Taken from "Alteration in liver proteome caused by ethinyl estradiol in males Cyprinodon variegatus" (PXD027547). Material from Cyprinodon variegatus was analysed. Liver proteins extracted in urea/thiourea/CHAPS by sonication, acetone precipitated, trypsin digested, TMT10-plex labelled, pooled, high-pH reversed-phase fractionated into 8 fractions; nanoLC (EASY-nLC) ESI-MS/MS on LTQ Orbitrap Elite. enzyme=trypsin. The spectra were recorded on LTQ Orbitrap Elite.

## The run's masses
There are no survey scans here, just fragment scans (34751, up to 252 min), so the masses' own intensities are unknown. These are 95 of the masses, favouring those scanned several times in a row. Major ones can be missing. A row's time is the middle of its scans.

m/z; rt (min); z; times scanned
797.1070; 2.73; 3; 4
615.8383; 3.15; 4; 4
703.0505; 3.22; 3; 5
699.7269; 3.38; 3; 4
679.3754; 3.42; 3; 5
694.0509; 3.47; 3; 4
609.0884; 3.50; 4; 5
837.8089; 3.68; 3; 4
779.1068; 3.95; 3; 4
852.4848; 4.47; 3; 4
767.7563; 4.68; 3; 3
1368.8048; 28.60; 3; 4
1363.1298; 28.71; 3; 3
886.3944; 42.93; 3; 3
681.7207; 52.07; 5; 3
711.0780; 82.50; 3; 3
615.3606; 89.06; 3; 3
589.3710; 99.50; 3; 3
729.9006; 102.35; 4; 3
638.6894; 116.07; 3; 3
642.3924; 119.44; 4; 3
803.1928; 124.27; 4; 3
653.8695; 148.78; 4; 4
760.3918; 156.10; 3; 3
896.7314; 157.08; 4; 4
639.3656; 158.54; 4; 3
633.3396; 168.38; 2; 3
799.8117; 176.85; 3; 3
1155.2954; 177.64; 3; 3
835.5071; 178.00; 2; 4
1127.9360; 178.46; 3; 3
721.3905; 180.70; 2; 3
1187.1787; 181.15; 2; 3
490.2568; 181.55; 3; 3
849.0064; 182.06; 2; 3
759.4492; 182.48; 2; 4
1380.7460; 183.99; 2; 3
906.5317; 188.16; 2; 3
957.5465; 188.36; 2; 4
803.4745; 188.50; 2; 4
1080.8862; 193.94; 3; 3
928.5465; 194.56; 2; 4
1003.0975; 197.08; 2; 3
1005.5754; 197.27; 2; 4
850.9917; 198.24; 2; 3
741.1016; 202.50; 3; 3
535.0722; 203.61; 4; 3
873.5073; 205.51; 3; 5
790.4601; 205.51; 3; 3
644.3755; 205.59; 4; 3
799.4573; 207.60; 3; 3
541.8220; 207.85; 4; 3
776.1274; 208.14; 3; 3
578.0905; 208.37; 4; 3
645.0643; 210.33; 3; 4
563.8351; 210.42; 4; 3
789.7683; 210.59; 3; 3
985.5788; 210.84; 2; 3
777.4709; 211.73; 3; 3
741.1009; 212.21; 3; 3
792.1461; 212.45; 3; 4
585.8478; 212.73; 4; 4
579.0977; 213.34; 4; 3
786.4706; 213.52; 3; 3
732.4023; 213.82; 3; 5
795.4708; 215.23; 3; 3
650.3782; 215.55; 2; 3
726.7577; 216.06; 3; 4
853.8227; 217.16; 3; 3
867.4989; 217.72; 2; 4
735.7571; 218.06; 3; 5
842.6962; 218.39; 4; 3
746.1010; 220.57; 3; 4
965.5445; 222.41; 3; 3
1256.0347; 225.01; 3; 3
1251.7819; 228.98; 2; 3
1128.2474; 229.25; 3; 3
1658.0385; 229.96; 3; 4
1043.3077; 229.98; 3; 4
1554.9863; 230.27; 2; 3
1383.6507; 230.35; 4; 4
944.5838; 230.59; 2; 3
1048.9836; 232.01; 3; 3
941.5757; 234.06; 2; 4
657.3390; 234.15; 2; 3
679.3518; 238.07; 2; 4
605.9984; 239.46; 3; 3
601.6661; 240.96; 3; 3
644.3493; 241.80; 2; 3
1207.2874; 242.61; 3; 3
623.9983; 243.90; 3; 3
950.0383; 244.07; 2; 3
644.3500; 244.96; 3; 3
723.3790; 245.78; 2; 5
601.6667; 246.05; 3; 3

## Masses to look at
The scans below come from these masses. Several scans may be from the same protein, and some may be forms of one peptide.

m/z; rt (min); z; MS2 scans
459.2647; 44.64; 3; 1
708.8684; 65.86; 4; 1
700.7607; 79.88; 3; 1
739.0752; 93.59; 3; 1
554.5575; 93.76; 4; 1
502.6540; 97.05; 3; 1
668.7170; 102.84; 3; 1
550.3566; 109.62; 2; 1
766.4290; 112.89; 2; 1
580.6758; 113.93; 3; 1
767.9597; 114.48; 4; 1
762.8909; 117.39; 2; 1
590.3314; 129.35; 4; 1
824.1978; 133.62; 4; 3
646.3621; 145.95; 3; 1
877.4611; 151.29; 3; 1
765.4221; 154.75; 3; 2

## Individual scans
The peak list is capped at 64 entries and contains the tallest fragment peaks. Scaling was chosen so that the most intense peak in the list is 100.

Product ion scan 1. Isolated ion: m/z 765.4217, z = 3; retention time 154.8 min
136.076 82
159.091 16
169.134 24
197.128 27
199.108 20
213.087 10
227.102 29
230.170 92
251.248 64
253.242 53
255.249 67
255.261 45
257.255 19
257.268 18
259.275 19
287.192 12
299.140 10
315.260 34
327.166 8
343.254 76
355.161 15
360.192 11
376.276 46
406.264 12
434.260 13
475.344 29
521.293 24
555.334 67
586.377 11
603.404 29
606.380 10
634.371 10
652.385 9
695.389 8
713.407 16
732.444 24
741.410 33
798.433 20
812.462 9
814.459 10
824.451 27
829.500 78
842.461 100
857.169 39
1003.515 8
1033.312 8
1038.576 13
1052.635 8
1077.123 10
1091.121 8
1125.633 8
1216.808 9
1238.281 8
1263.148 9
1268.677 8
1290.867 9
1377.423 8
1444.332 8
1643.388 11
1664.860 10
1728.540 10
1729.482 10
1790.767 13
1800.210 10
Call: [TMT6plex]-IPDWTPVYYTPEQVK[TMT6plex]
P(correct): 0.99
Also possible: none
Ions assigned: Y immonium at 136.076; W immonium at 159.091; int(PV-CO) at 169.134; int(PV) at 197.128; int(TP) at 199.108; int(PD) at 213.087; int(PE) at 227.102; whole tag at 230.170; a1 at 315.260; b1 at 343.254; int(PEQ) at 355.161; int(PVY) at 360.192; y1 at 376.276; y2 at 475.344; b3 at 555.334; y3-NH3 at 586.377; y3 at 603.404; y4 at 732.444; b4 at 741.410; b5-H2O at 824.451; y5 at 829.500; b5 at 842.461; b7 at 1038.576

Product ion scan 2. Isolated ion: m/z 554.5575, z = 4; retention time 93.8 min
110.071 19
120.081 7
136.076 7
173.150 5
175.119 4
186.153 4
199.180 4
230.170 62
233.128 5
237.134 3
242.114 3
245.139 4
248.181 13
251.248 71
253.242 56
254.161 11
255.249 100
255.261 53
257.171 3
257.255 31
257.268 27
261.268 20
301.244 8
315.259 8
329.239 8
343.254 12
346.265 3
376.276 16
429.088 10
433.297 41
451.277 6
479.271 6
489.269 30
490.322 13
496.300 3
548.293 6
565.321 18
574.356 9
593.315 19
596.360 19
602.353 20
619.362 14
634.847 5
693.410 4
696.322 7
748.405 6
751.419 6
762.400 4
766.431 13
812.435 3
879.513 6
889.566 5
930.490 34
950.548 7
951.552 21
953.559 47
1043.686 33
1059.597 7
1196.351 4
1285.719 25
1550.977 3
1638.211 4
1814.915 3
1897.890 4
Call: [TMT6plex]-VC[Carbamidomethyl]LVNDPRPQNPYGK[TMT6plex]
P(correct): 0.99
Also possible: none
Ions assigned: Y immonium at 136.076; whole tag at 230.170; a1 at 301.244; b1 at 329.239; y1 at 376.276; y2 at 433.297; int(PRPQ) at 479.271; b2 at 489.269; a3 at 574.356; int(PRPQN) at 593.315; y3 at 596.360; b3 at 602.353; y9-NH3²⁺ at 634.847; y4 at 693.410; b6 at 930.490; y9 at 1285.719

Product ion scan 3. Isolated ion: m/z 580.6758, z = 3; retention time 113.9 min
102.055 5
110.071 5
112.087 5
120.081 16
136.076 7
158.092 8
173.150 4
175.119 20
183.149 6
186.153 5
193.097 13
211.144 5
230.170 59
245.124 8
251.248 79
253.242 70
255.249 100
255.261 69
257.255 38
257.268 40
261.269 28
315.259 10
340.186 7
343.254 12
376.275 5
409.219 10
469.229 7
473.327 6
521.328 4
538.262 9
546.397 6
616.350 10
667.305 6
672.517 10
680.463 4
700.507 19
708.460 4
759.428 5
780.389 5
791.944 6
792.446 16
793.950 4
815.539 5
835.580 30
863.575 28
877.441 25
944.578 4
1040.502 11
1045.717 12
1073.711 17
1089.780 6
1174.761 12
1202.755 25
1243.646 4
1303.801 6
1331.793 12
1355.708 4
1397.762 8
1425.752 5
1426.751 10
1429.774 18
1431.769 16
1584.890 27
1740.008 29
Call: [TMT6plex]-LK[TMT6plex]YPLEEFSR
P(correct): 0.99
Also possible: none
Ions assigned: E immonium at 102.055; R-NH3 immonium at 112.087; F immonium at 120.081; Y immonium at 136.076; y1-NH3 at 158.092; y1 at 175.119; whole tag at 230.170; y2-NH3 at 245.124; a1 at 315.259; int(PLE) at 340.186; b1 at 343.254; y3 at 409.219; int(PLEE) at 469.229; y4 at 538.262; y5 at 667.305; a2 at 672.517; b2 at 700.507; y6 at 780.389; a3 at 835.580; b3 at 863.575; y7 at 877.441; y8 at 1040.502; a5 at 1045.717; b5 at 1073.711; a6 at 1174.761; b6 at 1202.755; a7 at 1303.801; b7 at 1331.793; y9 at 1397.762; parent at 1740.008

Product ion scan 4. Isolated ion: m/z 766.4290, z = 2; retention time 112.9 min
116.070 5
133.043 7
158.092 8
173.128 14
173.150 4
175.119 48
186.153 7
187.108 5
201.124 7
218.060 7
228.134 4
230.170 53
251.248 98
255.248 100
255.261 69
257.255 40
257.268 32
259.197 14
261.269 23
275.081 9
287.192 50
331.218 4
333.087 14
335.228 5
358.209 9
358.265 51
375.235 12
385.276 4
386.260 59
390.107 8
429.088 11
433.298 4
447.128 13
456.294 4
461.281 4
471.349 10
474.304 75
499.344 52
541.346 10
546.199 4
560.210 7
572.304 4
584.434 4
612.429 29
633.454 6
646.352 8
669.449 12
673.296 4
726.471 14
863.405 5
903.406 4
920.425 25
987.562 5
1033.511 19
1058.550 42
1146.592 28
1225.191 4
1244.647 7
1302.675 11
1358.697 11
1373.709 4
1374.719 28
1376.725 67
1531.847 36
Call: [TMT6plex]-GVLLGGC[Carbamidomethyl]GDVSIR
P(correct): 0.99
Also possible: none
Ions assigned: C(cam) immonium at 133.043; y1-NH3 at 158.092; int(SI-CO) at 173.128; y1 at 175.119; int(VS) at 187.108; int(SI) at 201.124; int(GC[Carbamidomethyl]) at 218.060; int(LGG) at 228.134; whole tag at 230.170; a1 at 259.197; int(GGC[Carbamidomethyl]) at 275.081; b1 at 287.192; int(C[Carbamidomethyl]GD) at 333.087; y3-NH3 at 358.209; a2 at 358.265; y3 at 375.235; b2 at 386.260; int(GC[Carbamidomethyl]GD) at 390.107; y4-H2O at 456.294; a3 at 471.349; y4 at 474.304; b3 at 499.344; y5-NH3 at 572.304; a4 at 584.434; b4 at 612.429; y6 at 646.352; b5 at 669.449; b6 at 726.471; y8 at 863.405; y9-NH3 at 903.406; y9 at 920.425; y10 at 1033.511; b9 at 1058.550; y11 at 1146.592; b11 at 1244.647; parent at 1531.847

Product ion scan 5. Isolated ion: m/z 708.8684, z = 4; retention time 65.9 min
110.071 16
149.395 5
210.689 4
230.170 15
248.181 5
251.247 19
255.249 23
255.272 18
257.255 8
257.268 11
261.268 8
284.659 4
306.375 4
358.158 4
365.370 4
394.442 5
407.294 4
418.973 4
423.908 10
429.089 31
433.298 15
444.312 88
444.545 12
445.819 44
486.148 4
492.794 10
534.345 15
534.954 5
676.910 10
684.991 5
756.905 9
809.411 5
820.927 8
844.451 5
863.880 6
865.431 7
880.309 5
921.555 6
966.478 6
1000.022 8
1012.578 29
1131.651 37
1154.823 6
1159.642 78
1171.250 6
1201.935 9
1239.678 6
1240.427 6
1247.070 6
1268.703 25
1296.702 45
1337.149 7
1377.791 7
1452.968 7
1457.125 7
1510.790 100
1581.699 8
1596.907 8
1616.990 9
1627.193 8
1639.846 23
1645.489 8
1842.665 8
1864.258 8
Call: [TMT6plex]-K[TMT6plex]HGC[Carbamidomethyl]AFHVDEVQTGGGC[Carbamidomethyl]TGK[TMT6plex]
P(correct): 0.90
Also possible: none
Ions assigned: H immonium at 110.071; whole tag at 230.170; y2 at 433.298; y3 at 534.345; y7 at 865.431; y8 at 966.478; b5 at 1012.578; a6 at 1131.651; b6 at 1159.642; a7 at 1268.703; b7 at 1296.702; b9 at 1510.790; b10 at 1639.846

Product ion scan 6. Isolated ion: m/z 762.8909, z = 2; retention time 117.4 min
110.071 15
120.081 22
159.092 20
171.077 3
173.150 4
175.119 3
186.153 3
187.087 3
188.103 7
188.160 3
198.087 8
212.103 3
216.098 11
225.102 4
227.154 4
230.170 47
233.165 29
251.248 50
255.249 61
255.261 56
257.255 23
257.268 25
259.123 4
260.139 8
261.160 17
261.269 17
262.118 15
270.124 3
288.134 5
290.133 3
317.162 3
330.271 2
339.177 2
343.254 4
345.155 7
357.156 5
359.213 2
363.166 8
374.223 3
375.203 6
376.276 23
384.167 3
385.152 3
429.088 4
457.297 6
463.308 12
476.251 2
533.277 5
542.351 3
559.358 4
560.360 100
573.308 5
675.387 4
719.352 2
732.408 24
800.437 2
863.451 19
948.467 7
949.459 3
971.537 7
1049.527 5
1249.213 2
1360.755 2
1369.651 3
Call: IFNTWMGDPSK[TMT6plex]
P(correct): 0.99
Also possible: none
Ions assigned: F immonium at 120.081; W immonium at 159.092; whole tag at 230.170; a2 at 233.165; b2 at 261.160; int(FNT-H2O) at 345.155; int(FNT) at 363.166; b3 at 375.203; y1 at 376.276; y2 at 463.308; b4 at 476.251; y3-H2O at 542.351; y3 at 560.360; y4 at 675.387; y5 at 732.408; y6 at 863.451; y7 at 1049.527

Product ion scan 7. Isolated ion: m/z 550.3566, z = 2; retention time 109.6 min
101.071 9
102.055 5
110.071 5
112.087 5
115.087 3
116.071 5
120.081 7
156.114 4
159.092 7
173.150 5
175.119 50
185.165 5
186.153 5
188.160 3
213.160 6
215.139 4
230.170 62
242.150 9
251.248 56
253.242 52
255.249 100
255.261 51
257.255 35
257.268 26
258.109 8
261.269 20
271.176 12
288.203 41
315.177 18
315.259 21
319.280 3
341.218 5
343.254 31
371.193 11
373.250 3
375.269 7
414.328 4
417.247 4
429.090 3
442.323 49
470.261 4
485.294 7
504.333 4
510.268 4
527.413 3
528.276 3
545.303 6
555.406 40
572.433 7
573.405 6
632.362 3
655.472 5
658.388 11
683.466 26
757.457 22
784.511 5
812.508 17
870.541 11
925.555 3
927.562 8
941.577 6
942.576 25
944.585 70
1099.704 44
Call: [TMT6plex]-IVLQELR
P(correct): 0.50
Also possible: [TMT6plex]-LVLQELR (0.50)
Mass alone cannot separate the I and L versions.
Ions assigned for the leading candidate: Q immonium at 101.071; E immonium at 102.055; R-NH3 immonium at 112.087; y1 at 175.119; whole tag at 230.170; y2-NH3 at 271.176; y2 at 288.203; a1 at 315.259; int(VLQ) at 341.218; b1 at 343.254; int(LQE) at 371.193; a2 at 414.328; y3 at 417.247; b2 at 442.323; int(VLQE) at 470.261; a3 at 527.413; y4-NH3 at 528.276; y4 at 545.303; b3 at 555.406; a4 at 655.472; y5 at 658.388; b4 at 683.466; y6 at 757.457; a5 at 784.511; b5 at 812.508; parent at 1099.704

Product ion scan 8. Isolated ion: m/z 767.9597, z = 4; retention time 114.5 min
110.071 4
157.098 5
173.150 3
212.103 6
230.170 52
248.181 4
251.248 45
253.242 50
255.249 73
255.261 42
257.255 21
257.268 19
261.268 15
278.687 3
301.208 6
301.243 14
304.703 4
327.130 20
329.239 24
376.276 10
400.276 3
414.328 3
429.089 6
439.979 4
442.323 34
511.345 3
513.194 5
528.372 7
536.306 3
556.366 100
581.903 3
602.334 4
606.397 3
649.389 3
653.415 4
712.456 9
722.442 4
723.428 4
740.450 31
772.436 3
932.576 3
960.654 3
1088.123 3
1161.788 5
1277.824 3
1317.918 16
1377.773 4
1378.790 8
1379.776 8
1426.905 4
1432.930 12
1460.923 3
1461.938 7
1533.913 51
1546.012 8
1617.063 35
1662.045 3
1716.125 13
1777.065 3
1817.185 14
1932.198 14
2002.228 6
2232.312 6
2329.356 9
Call: [TMT6plex]-VLNPSPNDADTVAIDK[TMT6plex]LNK[TMT6plex]K[TMT6plex]
P(correct): 0.99
Also possible: none
Ions assigned: int(NP) at 212.103; whole tag at 230.170; a1 at 301.243; int(PND) at 327.130; b1 at 329.239; y1 at 376.276; a2 at 414.328; y5³⁺ at 439.979; b2 at 442.323; int(PNDAD) at 513.194; a3 at 528.372; b3 at 556.366; y10³⁺ at 606.397; b4 at 653.415; a5 at 712.456; b5-H2O at 722.442; b5-NH3 at 723.428; b5 at 740.450; y4 at 960.654; y5 at 1317.918; y6 at 1432.930; y7 at 1546.012; y8 at 1617.063; y9 at 1716.125; y10 at 1817.185; y11 at 1932.198; y14 at 2232.312; y15 at 2329.356

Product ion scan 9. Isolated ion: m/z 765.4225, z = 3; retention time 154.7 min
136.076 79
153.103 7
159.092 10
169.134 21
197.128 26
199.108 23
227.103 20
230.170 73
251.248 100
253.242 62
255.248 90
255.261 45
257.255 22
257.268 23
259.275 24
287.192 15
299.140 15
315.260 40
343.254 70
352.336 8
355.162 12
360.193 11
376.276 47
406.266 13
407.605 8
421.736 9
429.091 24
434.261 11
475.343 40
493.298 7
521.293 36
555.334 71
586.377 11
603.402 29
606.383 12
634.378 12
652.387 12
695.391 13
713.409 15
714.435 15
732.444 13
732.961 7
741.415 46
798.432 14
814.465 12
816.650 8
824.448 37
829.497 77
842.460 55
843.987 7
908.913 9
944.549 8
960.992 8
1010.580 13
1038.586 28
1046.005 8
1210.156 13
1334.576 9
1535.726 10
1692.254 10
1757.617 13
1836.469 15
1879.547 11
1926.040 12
The same precursor as scan 1 and at about the same time. Shared peaks include that scan's b4, b5, b7, y1, y2, y3, y4 and y5.
Call: [TMT6plex]-IPDWTPVYYTPEQVK[TMT6plex]
P(correct): 0.99
Also possible: none
Ions assigned: Y immonium at 136.076; W immonium at 159.092; int(PV-CO) at 169.134; int(PV) at 197.128; int(TP) at 199.108; int(PE) at 227.103; whole tag at 230.170; a1 at 315.260; b1 at 343.254; int(PEQ) at 355.162; int(PVY) at 360.193; y1 at 376.276; y2 at 475.343; b3 at 555.334; y3-NH3 at 586.377; y3 at 603.402; y4-H2O at 714.435; y4 at 732.444; b4 at 741.415; a5 at 814.465; b5-H2O at 824.448; y5 at 829.497; b5 at 842.460; a7 at 1010.580; b7 at 1038.586

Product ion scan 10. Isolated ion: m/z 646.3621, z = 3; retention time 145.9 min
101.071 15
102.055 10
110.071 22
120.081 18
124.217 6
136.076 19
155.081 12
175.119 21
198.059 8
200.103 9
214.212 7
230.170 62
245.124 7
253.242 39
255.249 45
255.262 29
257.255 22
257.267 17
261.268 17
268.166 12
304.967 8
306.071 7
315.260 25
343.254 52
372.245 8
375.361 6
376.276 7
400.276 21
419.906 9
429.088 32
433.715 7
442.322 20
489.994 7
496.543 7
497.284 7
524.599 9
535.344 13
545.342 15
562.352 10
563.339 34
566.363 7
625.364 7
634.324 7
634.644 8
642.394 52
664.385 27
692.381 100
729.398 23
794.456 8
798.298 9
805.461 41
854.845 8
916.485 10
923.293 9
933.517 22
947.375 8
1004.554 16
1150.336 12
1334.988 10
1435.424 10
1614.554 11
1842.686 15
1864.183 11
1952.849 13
Call: [TMT6plex]-GLYELQAQYPGLLSR
P(correct): 0.95
Also possible: none
Ions assigned: Q immonium at 101.071; E immonium at 102.055; Y immonium at 136.076; y1 at 175.119; whole tag at 230.170; y2-NH3 at 245.124; int(PGL) at 268.166; b2 at 400.276; a3 at 535.344; y5 at 545.342; b3 at 563.339; y6-NH3 at 625.364; y6 at 642.394; a4 at 664.385; b4 at 692.381; b5 at 805.461; b6 at 933.517; b7 at 1004.554

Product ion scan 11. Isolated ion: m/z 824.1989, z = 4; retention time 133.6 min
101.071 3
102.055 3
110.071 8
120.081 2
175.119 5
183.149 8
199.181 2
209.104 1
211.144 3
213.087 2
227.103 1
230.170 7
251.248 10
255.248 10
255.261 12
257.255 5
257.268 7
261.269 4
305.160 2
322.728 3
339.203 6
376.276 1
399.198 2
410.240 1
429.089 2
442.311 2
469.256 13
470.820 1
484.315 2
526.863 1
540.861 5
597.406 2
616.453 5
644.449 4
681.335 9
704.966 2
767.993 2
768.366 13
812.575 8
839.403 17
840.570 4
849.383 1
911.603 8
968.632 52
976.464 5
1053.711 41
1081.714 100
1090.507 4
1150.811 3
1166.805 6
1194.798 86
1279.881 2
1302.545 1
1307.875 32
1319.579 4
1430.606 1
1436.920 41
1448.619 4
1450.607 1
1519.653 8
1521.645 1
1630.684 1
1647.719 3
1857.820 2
Call: [TMT6plex]-GK[TMT6plex]PVAGIIIEPIQAEGGDNHASPDFFR
P(correct): 0.99
Also possible: none
Ions assigned: Q immonium at 101.071; E immonium at 102.055; H immonium at 110.071; F immonium at 120.081; y1 at 175.119; int(PI-CO) at 183.149; int(HA) at 209.104; int(PI) at 211.144; int(PD) at 213.087; int(EP) at 227.103; whole tag at 230.170; y2-NH3 at 305.160; b2²⁺ at 322.728; int(PIQ) at 339.203; int(PIQA) at 410.240; y3 at 469.256; a2 at 616.453; b2 at 644.449; y5 at 681.335; y6 at 768.366; a4 at 812.575; y7 at 839.403; b4 at 840.570; b5 at 911.603; b6 at 968.632; y8 at 976.464; b7 at 1081.714; y9 at 1090.507; a8 at 1166.805; b8 at 1194.798; a9 at 1279.881; y12-NH3 at 1302.545; b9 at 1307.875; y12 at 1319.579; y13-H2O at 1430.606; b10 at 1436.920; y13 at 1448.619; y14 at 1519.653; y15-NH3 at 1630.684; y15 at 1647.719

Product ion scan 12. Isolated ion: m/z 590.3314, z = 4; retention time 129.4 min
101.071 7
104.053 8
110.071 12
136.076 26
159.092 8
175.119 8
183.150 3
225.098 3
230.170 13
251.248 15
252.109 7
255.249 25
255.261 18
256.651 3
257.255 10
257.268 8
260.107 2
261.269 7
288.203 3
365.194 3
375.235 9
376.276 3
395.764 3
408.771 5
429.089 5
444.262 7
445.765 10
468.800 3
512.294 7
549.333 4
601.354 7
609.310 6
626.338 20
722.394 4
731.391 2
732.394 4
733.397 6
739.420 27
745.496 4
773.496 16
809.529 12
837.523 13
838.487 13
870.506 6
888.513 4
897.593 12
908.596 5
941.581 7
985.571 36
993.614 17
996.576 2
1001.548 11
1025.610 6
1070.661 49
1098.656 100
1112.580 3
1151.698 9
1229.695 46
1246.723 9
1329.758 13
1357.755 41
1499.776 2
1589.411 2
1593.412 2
Call: [TMT6plex]-GK[TMT6plex]EDPLMQYVLNHSLR
P(correct): 0.99
Also possible: none
Ions assigned: Q immonium at 101.071; M immonium at 104.053; H immonium at 110.071; Y immonium at 136.076; y1 at 175.119; int(HS) at 225.098; whole tag at 230.170; int(NH) at 252.109; y4²⁺ at 256.651; int(MQ) at 260.107; y2 at 288.203; int(LNH) at 365.194; y3 at 375.235; y4 at 512.294; y5-NH3 at 609.310; y5 at 626.338; y6-NH3 at 722.394; y6 at 739.420; a3 at 745.496; b3 at 773.496; y7 at 838.487; b4-H2O at 870.506; b4 at 888.513; b5 at 985.571; y8 at 1001.548; a6 at 1070.661; b6 at 1098.656; y9-NH3 at 1112.580; b7 at 1229.695; a8 at 1329.758; b8 at 1357.755

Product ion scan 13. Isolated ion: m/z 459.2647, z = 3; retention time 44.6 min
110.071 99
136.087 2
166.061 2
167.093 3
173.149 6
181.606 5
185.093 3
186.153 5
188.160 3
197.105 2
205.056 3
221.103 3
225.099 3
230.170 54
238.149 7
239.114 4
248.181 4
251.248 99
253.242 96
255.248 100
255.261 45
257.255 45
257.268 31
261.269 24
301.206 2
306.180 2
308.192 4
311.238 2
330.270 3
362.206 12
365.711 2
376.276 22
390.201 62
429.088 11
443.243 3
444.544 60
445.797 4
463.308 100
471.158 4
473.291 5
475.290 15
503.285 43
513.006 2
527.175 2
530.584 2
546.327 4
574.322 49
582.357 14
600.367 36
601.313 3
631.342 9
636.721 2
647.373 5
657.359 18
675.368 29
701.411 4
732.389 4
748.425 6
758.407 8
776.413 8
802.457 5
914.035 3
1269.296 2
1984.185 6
Call: [TMT6plex]-C[Carbamidomethyl]LATTHSK[TMT6plex]
P(correct): 0.99
Also possible: none
Ions assigned: H immonium at 110.071; int(HS-CO) at 197.105; int(TH-H2O) at 221.103; int(HS) at 225.099; whole tag at 230.170; int(TH) at 239.114; a1 at 362.206; y1 at 376.276; b1 at 390.201; y2 at 463.308; a2 at 475.290; b2 at 503.285; a3 at 546.327; b3 at 574.322; y3-H2O at 582.357; y3 at 600.367; a4 at 647.373; b4-H2O at 657.359; b4 at 675.368; y4 at 701.411; a5 at 748.425; b5-H2O at 758.407; b5 at 776.413; y5 at 802.457

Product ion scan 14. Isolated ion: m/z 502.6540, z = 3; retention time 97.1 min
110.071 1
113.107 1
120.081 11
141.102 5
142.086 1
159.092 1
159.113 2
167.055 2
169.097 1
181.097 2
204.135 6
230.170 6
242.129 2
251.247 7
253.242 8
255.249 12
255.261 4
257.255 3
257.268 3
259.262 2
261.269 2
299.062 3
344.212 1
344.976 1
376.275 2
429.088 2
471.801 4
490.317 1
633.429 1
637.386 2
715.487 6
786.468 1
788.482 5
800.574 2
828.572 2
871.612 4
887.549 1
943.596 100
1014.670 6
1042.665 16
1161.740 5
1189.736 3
Call: not identified

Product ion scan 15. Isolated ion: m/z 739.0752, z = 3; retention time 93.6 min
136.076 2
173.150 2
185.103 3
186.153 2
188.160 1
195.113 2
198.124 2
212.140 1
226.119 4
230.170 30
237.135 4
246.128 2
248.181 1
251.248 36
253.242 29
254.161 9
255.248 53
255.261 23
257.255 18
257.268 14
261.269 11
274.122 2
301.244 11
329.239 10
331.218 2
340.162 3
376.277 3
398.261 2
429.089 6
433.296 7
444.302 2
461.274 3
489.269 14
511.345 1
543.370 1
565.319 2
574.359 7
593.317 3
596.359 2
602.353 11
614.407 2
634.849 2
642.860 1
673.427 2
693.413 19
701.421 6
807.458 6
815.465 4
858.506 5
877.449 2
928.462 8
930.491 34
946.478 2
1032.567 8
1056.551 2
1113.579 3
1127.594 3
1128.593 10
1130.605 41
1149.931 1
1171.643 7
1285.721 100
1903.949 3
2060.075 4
Same neutral mass as scan 2, in a different charge state and at about the same time. Shared peaks include that scan's b2, b3, b6, y1, y2, y3, y4 and y9.
Call: [TMT6plex]-VC[Carbamidomethyl]LVNDPRPQNPYGK[TMT6plex]
P(correct): 0.99
Also possible: none
Ions assigned: Y immonium at 136.076; int(PQ-CO) at 198.124; int(PQ) at 226.119; whole tag at 230.170; int(C[Carbamidomethyl]L-CO) at 246.128; int(PR) at 254.161; int(C[Carbamidomethyl]L) at 274.122; a1 at 301.244; b1 at 329.239; int(PQN) at 340.162; y1 at 376.277; y2 at 433.296; a2 at 461.274; b2 at 489.269; a3 at 574.359; int(PRPQN) at 593.317; y3 at 596.359; b3 at 602.353; y9-NH3²⁺ at 634.849; a4 at 673.427; y4 at 693.413; b4 at 701.421; y5 at 807.458; b5 at 815.465; b6 at 930.491; y7 at 1032.567; y8-NH3 at 1171.643; y9 at 1285.721

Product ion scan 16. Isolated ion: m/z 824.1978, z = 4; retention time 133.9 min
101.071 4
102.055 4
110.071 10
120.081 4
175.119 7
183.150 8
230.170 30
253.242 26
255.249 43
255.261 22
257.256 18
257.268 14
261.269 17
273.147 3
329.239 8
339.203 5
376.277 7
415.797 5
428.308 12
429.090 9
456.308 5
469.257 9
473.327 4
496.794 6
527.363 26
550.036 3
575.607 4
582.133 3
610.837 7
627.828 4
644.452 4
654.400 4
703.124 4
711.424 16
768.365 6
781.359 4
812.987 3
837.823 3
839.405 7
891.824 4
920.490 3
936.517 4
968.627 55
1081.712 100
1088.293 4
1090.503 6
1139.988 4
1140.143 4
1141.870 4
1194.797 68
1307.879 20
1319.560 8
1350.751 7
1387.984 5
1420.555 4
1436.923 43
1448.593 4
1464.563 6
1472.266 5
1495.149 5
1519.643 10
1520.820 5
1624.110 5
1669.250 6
The same precursor as scan 11 and at about the same time. Recurring here: scan 11's b10, y1, y3, y6, y7, y9, y12 and y14.
Call: [TMT6plex]-GK[TMT6plex]PVAGIIIEPIQAEGGDNHASPDFFR
P(correct): 0.99
Also possible: none
Ions assigned: Q immonium at 101.071; E immonium at 102.055; H immonium at 110.071; F immonium at 120.081; y1 at 175.119; whole tag at 230.170; int(PIQ) at 339.203; b5²⁺ at 456.308; y3 at 469.257; b2 at 644.452; y6 at 768.365; y7 at 839.405; b6 at 968.627; b7 at 1081.712; y9 at 1090.503; b8 at 1194.797; b9 at 1307.879; y12 at 1319.560; b10 at 1436.923; y14 at 1519.643

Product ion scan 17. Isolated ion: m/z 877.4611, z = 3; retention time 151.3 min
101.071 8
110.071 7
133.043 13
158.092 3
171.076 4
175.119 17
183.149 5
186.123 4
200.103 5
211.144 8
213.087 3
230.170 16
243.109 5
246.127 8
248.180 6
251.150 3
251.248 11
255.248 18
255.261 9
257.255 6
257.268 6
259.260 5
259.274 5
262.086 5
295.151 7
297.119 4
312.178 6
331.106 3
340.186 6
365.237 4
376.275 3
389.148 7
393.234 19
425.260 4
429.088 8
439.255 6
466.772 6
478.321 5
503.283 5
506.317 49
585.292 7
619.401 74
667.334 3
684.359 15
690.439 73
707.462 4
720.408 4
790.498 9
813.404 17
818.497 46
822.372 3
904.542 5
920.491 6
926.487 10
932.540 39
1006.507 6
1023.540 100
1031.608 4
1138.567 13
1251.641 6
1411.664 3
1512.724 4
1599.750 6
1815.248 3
Call: [TMT6plex]-YLLAQNVSTC[Carbamidomethyl]IDPLEVC[Carbamidomethyl]LHR
P(correct): 0.99
Also possible: none
Ions assigned: Q immonium at 101.071; H immonium at 110.071; C(cam) immonium at 133.043; y1-NH3 at 158.092; y1 at 175.119; int(PL-CO) at 183.149; int(AQ) at 200.103; int(PL) at 211.144; int(DP) at 213.087; whole tag at 230.170; int(QN) at 243.109; int(LH) at 251.150; int(TC[Carbamidomethyl]) at 262.086; y2-NH3 at 295.151; y2 at 312.178; int(PLE) at 340.186; a1 at 365.237; int(C[Carbamidomethyl]ID) at 389.148; b1 at 393.234; y3 at 425.260; int(IDPL) at 439.255; a2 at 478.321; b2 at 506.317; y4 at 585.292; b3 at 619.401; y5-NH3 at 667.334; y5 at 684.359; b4 at 690.439; a5 at 790.498; y6 at 813.404; b5 at 818.497; a6 at 904.542; y7 at 926.487; b6 at 932.540; y8 at 1023.540; b7 at 1031.608; y9 at 1138.567; y10 at 1251.641; y12 at 1512.724; y13 at 1599.750

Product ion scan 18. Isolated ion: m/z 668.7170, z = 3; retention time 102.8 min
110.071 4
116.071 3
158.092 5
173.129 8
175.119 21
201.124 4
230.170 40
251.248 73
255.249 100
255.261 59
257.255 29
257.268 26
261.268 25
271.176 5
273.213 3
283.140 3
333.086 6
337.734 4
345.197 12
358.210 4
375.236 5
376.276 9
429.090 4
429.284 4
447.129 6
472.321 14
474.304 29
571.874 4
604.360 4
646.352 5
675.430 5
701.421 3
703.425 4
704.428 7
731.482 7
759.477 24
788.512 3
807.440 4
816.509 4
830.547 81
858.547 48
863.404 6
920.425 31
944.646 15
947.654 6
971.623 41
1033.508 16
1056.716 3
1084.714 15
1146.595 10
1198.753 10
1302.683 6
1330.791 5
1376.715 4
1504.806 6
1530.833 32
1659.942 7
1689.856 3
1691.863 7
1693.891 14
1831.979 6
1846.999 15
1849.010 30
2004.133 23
Compared with scan 4, this peptide measures about 472.29 Da heavier. Recurring here: that scan's y1, y3, y4, y6, y8, y9, y10 and y11. Moved by the same mass: scan 4's b1 to 759.477 (b3 here), b2 to 858.547 (b4 here), b3 to 971.623 (b5 here), b4 to 1084.714 (b6 here), b6 to 1198.753 (b8 here).
Call: [TMT6plex]-DK[TMT6plex]GVLLGGC[Carbamidomethyl]GDVSIR
P(correct): 0.99
Also possible: none
Ions assigned: y1-NH3 at 158.092; y1 at 175.119; whole tag at 230.170; y2-NH3 at 271.176; int(C[Carbamidomethyl]GD) at 333.086; b1 at 345.197; y3-NH3 at 358.210; y3 at 375.236; y4 at 474.304; y6 at 646.352; a3 at 731.482; b3 at 759.477; a4 at 830.547; b4 at 858.547; y8 at 863.404; y9 at 920.425; b5 at 971.623; y10 at 1033.508; a6 at 1056.716; b6 at 1084.714; y11 at 1146.595; b8 at 1198.753; y13 at 1302.683; b11 at 1530.833; y14 at 1659.942; parent at 2004.133

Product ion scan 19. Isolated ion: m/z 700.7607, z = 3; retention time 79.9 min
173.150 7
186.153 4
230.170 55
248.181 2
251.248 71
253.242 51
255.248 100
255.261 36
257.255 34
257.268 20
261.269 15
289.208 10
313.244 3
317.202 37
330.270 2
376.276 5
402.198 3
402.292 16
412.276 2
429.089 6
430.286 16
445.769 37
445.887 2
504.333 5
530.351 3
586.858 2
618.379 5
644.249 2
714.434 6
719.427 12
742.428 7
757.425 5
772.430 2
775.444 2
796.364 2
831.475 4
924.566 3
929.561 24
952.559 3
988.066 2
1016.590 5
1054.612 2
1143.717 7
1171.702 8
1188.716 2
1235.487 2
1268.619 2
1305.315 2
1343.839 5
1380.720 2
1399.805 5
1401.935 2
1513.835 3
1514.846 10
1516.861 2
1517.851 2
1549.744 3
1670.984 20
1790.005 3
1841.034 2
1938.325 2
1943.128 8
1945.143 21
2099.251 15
Call: [TMT6plex]-SIPTEGK[TMT6plex]PITNQK[TMT6plex]
P(correct): 0.99
Also possible: none
Ions assigned: whole tag at 230.170; a1 at 289.208; b1 at 317.202; y1 at 376.276; a2 at 402.292; b2-H2O at 412.276; b2 at 430.286; y2 at 504.333; y3 at 618.379; y4 at 719.427; int(PTEGK[TMT6plex]) at 742.428; b5 at 757.425; y6 at 929.561; a7 at 1143.717; b7 at 1171.702; y8 at 1343.839; y11 at 1670.984

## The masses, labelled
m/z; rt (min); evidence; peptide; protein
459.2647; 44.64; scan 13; [TMT6plex]-C[Carbamidomethyl]LATTHSK[TMT6plex]; 4-aminobutyrate aminotransferase (A0A3Q2EGD5)
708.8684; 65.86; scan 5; [TMT6plex]-K[TMT6plex]HGC[Carbamidomethyl]AFHVDEVQTGGGC[Carbamidomethyl]TGK[TMT6plex]; 4-aminobutyrate aminotransferase (A0A3Q2EGD5)
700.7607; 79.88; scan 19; [TMT6plex]-SIPTEGK[TMT6plex]PITNQK[TMT6plex]; Bleomycin hydrolase (A0A3Q2FWR5)
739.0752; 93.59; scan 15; [TMT6plex]-VC[Carbamidomethyl]LVNDPRPQNPYGK[TMT6plex]; Bleomycin hydrolase (A0A3Q2FWR5)
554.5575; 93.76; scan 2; [TMT6plex]-VC[Carbamidomethyl]LVNDPRPQNPYGK[TMT6plex]; Bleomycin hydrolase (A0A3Q2FWR5)
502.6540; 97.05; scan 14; unassigned; -
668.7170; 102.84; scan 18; [TMT6plex]-DK[TMT6plex]GVLLGGC[Carbamidomethyl]GDVSIR; 4-aminobutyrate aminotransferase (A0A3Q2EGD5)
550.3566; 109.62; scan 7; [TMT6plex]-IVLQELR (I or L uncertain); N-sulfoglucosamine sulfohydrolase (sulfamidase) (A0A3Q2E4V4)
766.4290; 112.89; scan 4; [TMT6plex]-GVLLGGC[Carbamidomethyl]GDVSIR; 4-aminobutyrate aminotransferase (A0A3Q2EGD5)
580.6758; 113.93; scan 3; [TMT6plex]-LK[TMT6plex]YPLEEFSR; 4-aminobutyrate aminotransferase (A0A3Q2EGD5)
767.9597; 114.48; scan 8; [TMT6plex]-VLNPSPNDADTVAIDK[TMT6plex]LNK[TMT6plex]K[TMT6plex]; Catechol-O-methyltransferase domain containing 1 (A0A3Q2DIW1)
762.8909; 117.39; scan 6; IFNTWMGDPSK[TMT6plex]; 4-aminobutyrate aminotransferase (A0A3Q2EGD5)
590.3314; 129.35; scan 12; [TMT6plex]-GK[TMT6plex]EDPLMQYVLNHSLR; Catechol-O-methyltransferase domain containing 1 (A0A3Q2DIW1)
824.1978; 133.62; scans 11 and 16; [TMT6plex]-GK[TMT6plex]PVAGIIIEPIQAEGGDNHASPDFFR; 4-aminobutyrate aminotransferase (A0A3Q2EGD5)
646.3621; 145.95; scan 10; [TMT6plex]-GLYELQAQYPGLLSR; 4-aminobutyrate aminotransferase (A0A3Q2EGD5)
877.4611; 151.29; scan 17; [TMT6plex]-YLLAQNVSTC[Carbamidomethyl]IDPLEVC[Carbamidomethyl]LHR; Bleomycin hydrolase (A0A3Q2FWR5)
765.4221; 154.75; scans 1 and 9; [TMT6plex]-IPDWTPVYYTPEQVK[TMT6plex]; N-sulfoglucosamine sulfohydrolase (sulfamidase) (A0A3Q2E4V4)

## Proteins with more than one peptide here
- Scans 1, 7 and 9: 2 peptides of N-sulfoglucosamine sulfohydrolase (sulfamidase) (A0A3Q2E4V4). These scans cover residues 228-242 and 273-279 of its 526 residues.
- Scans 2, 15, 17 and 19: 3 peptides of Bleomycin hydrolase (A0A3Q2FWR5). These scans cover residues 22-41, 54-66 and 231-245 of its 415 residues.
- Scans 3, 4, 5, 6, 10, 11, 13, 16 and 18: 8 peptides of 4-aminobutyrate aminotransferase (A0A3Q2EGD5). These scans cover residues 41-48, 68-77, 101-127, 135-154, 195-205, 235-249 and 276-290 of its 317 residues.
- Scans 8 and 12: 2 peptides of Catechol-O-methyltransferase domain containing 1 (A0A3Q2DIW1). These scans cover residues 44-59 and 214-233 of its 257 residues.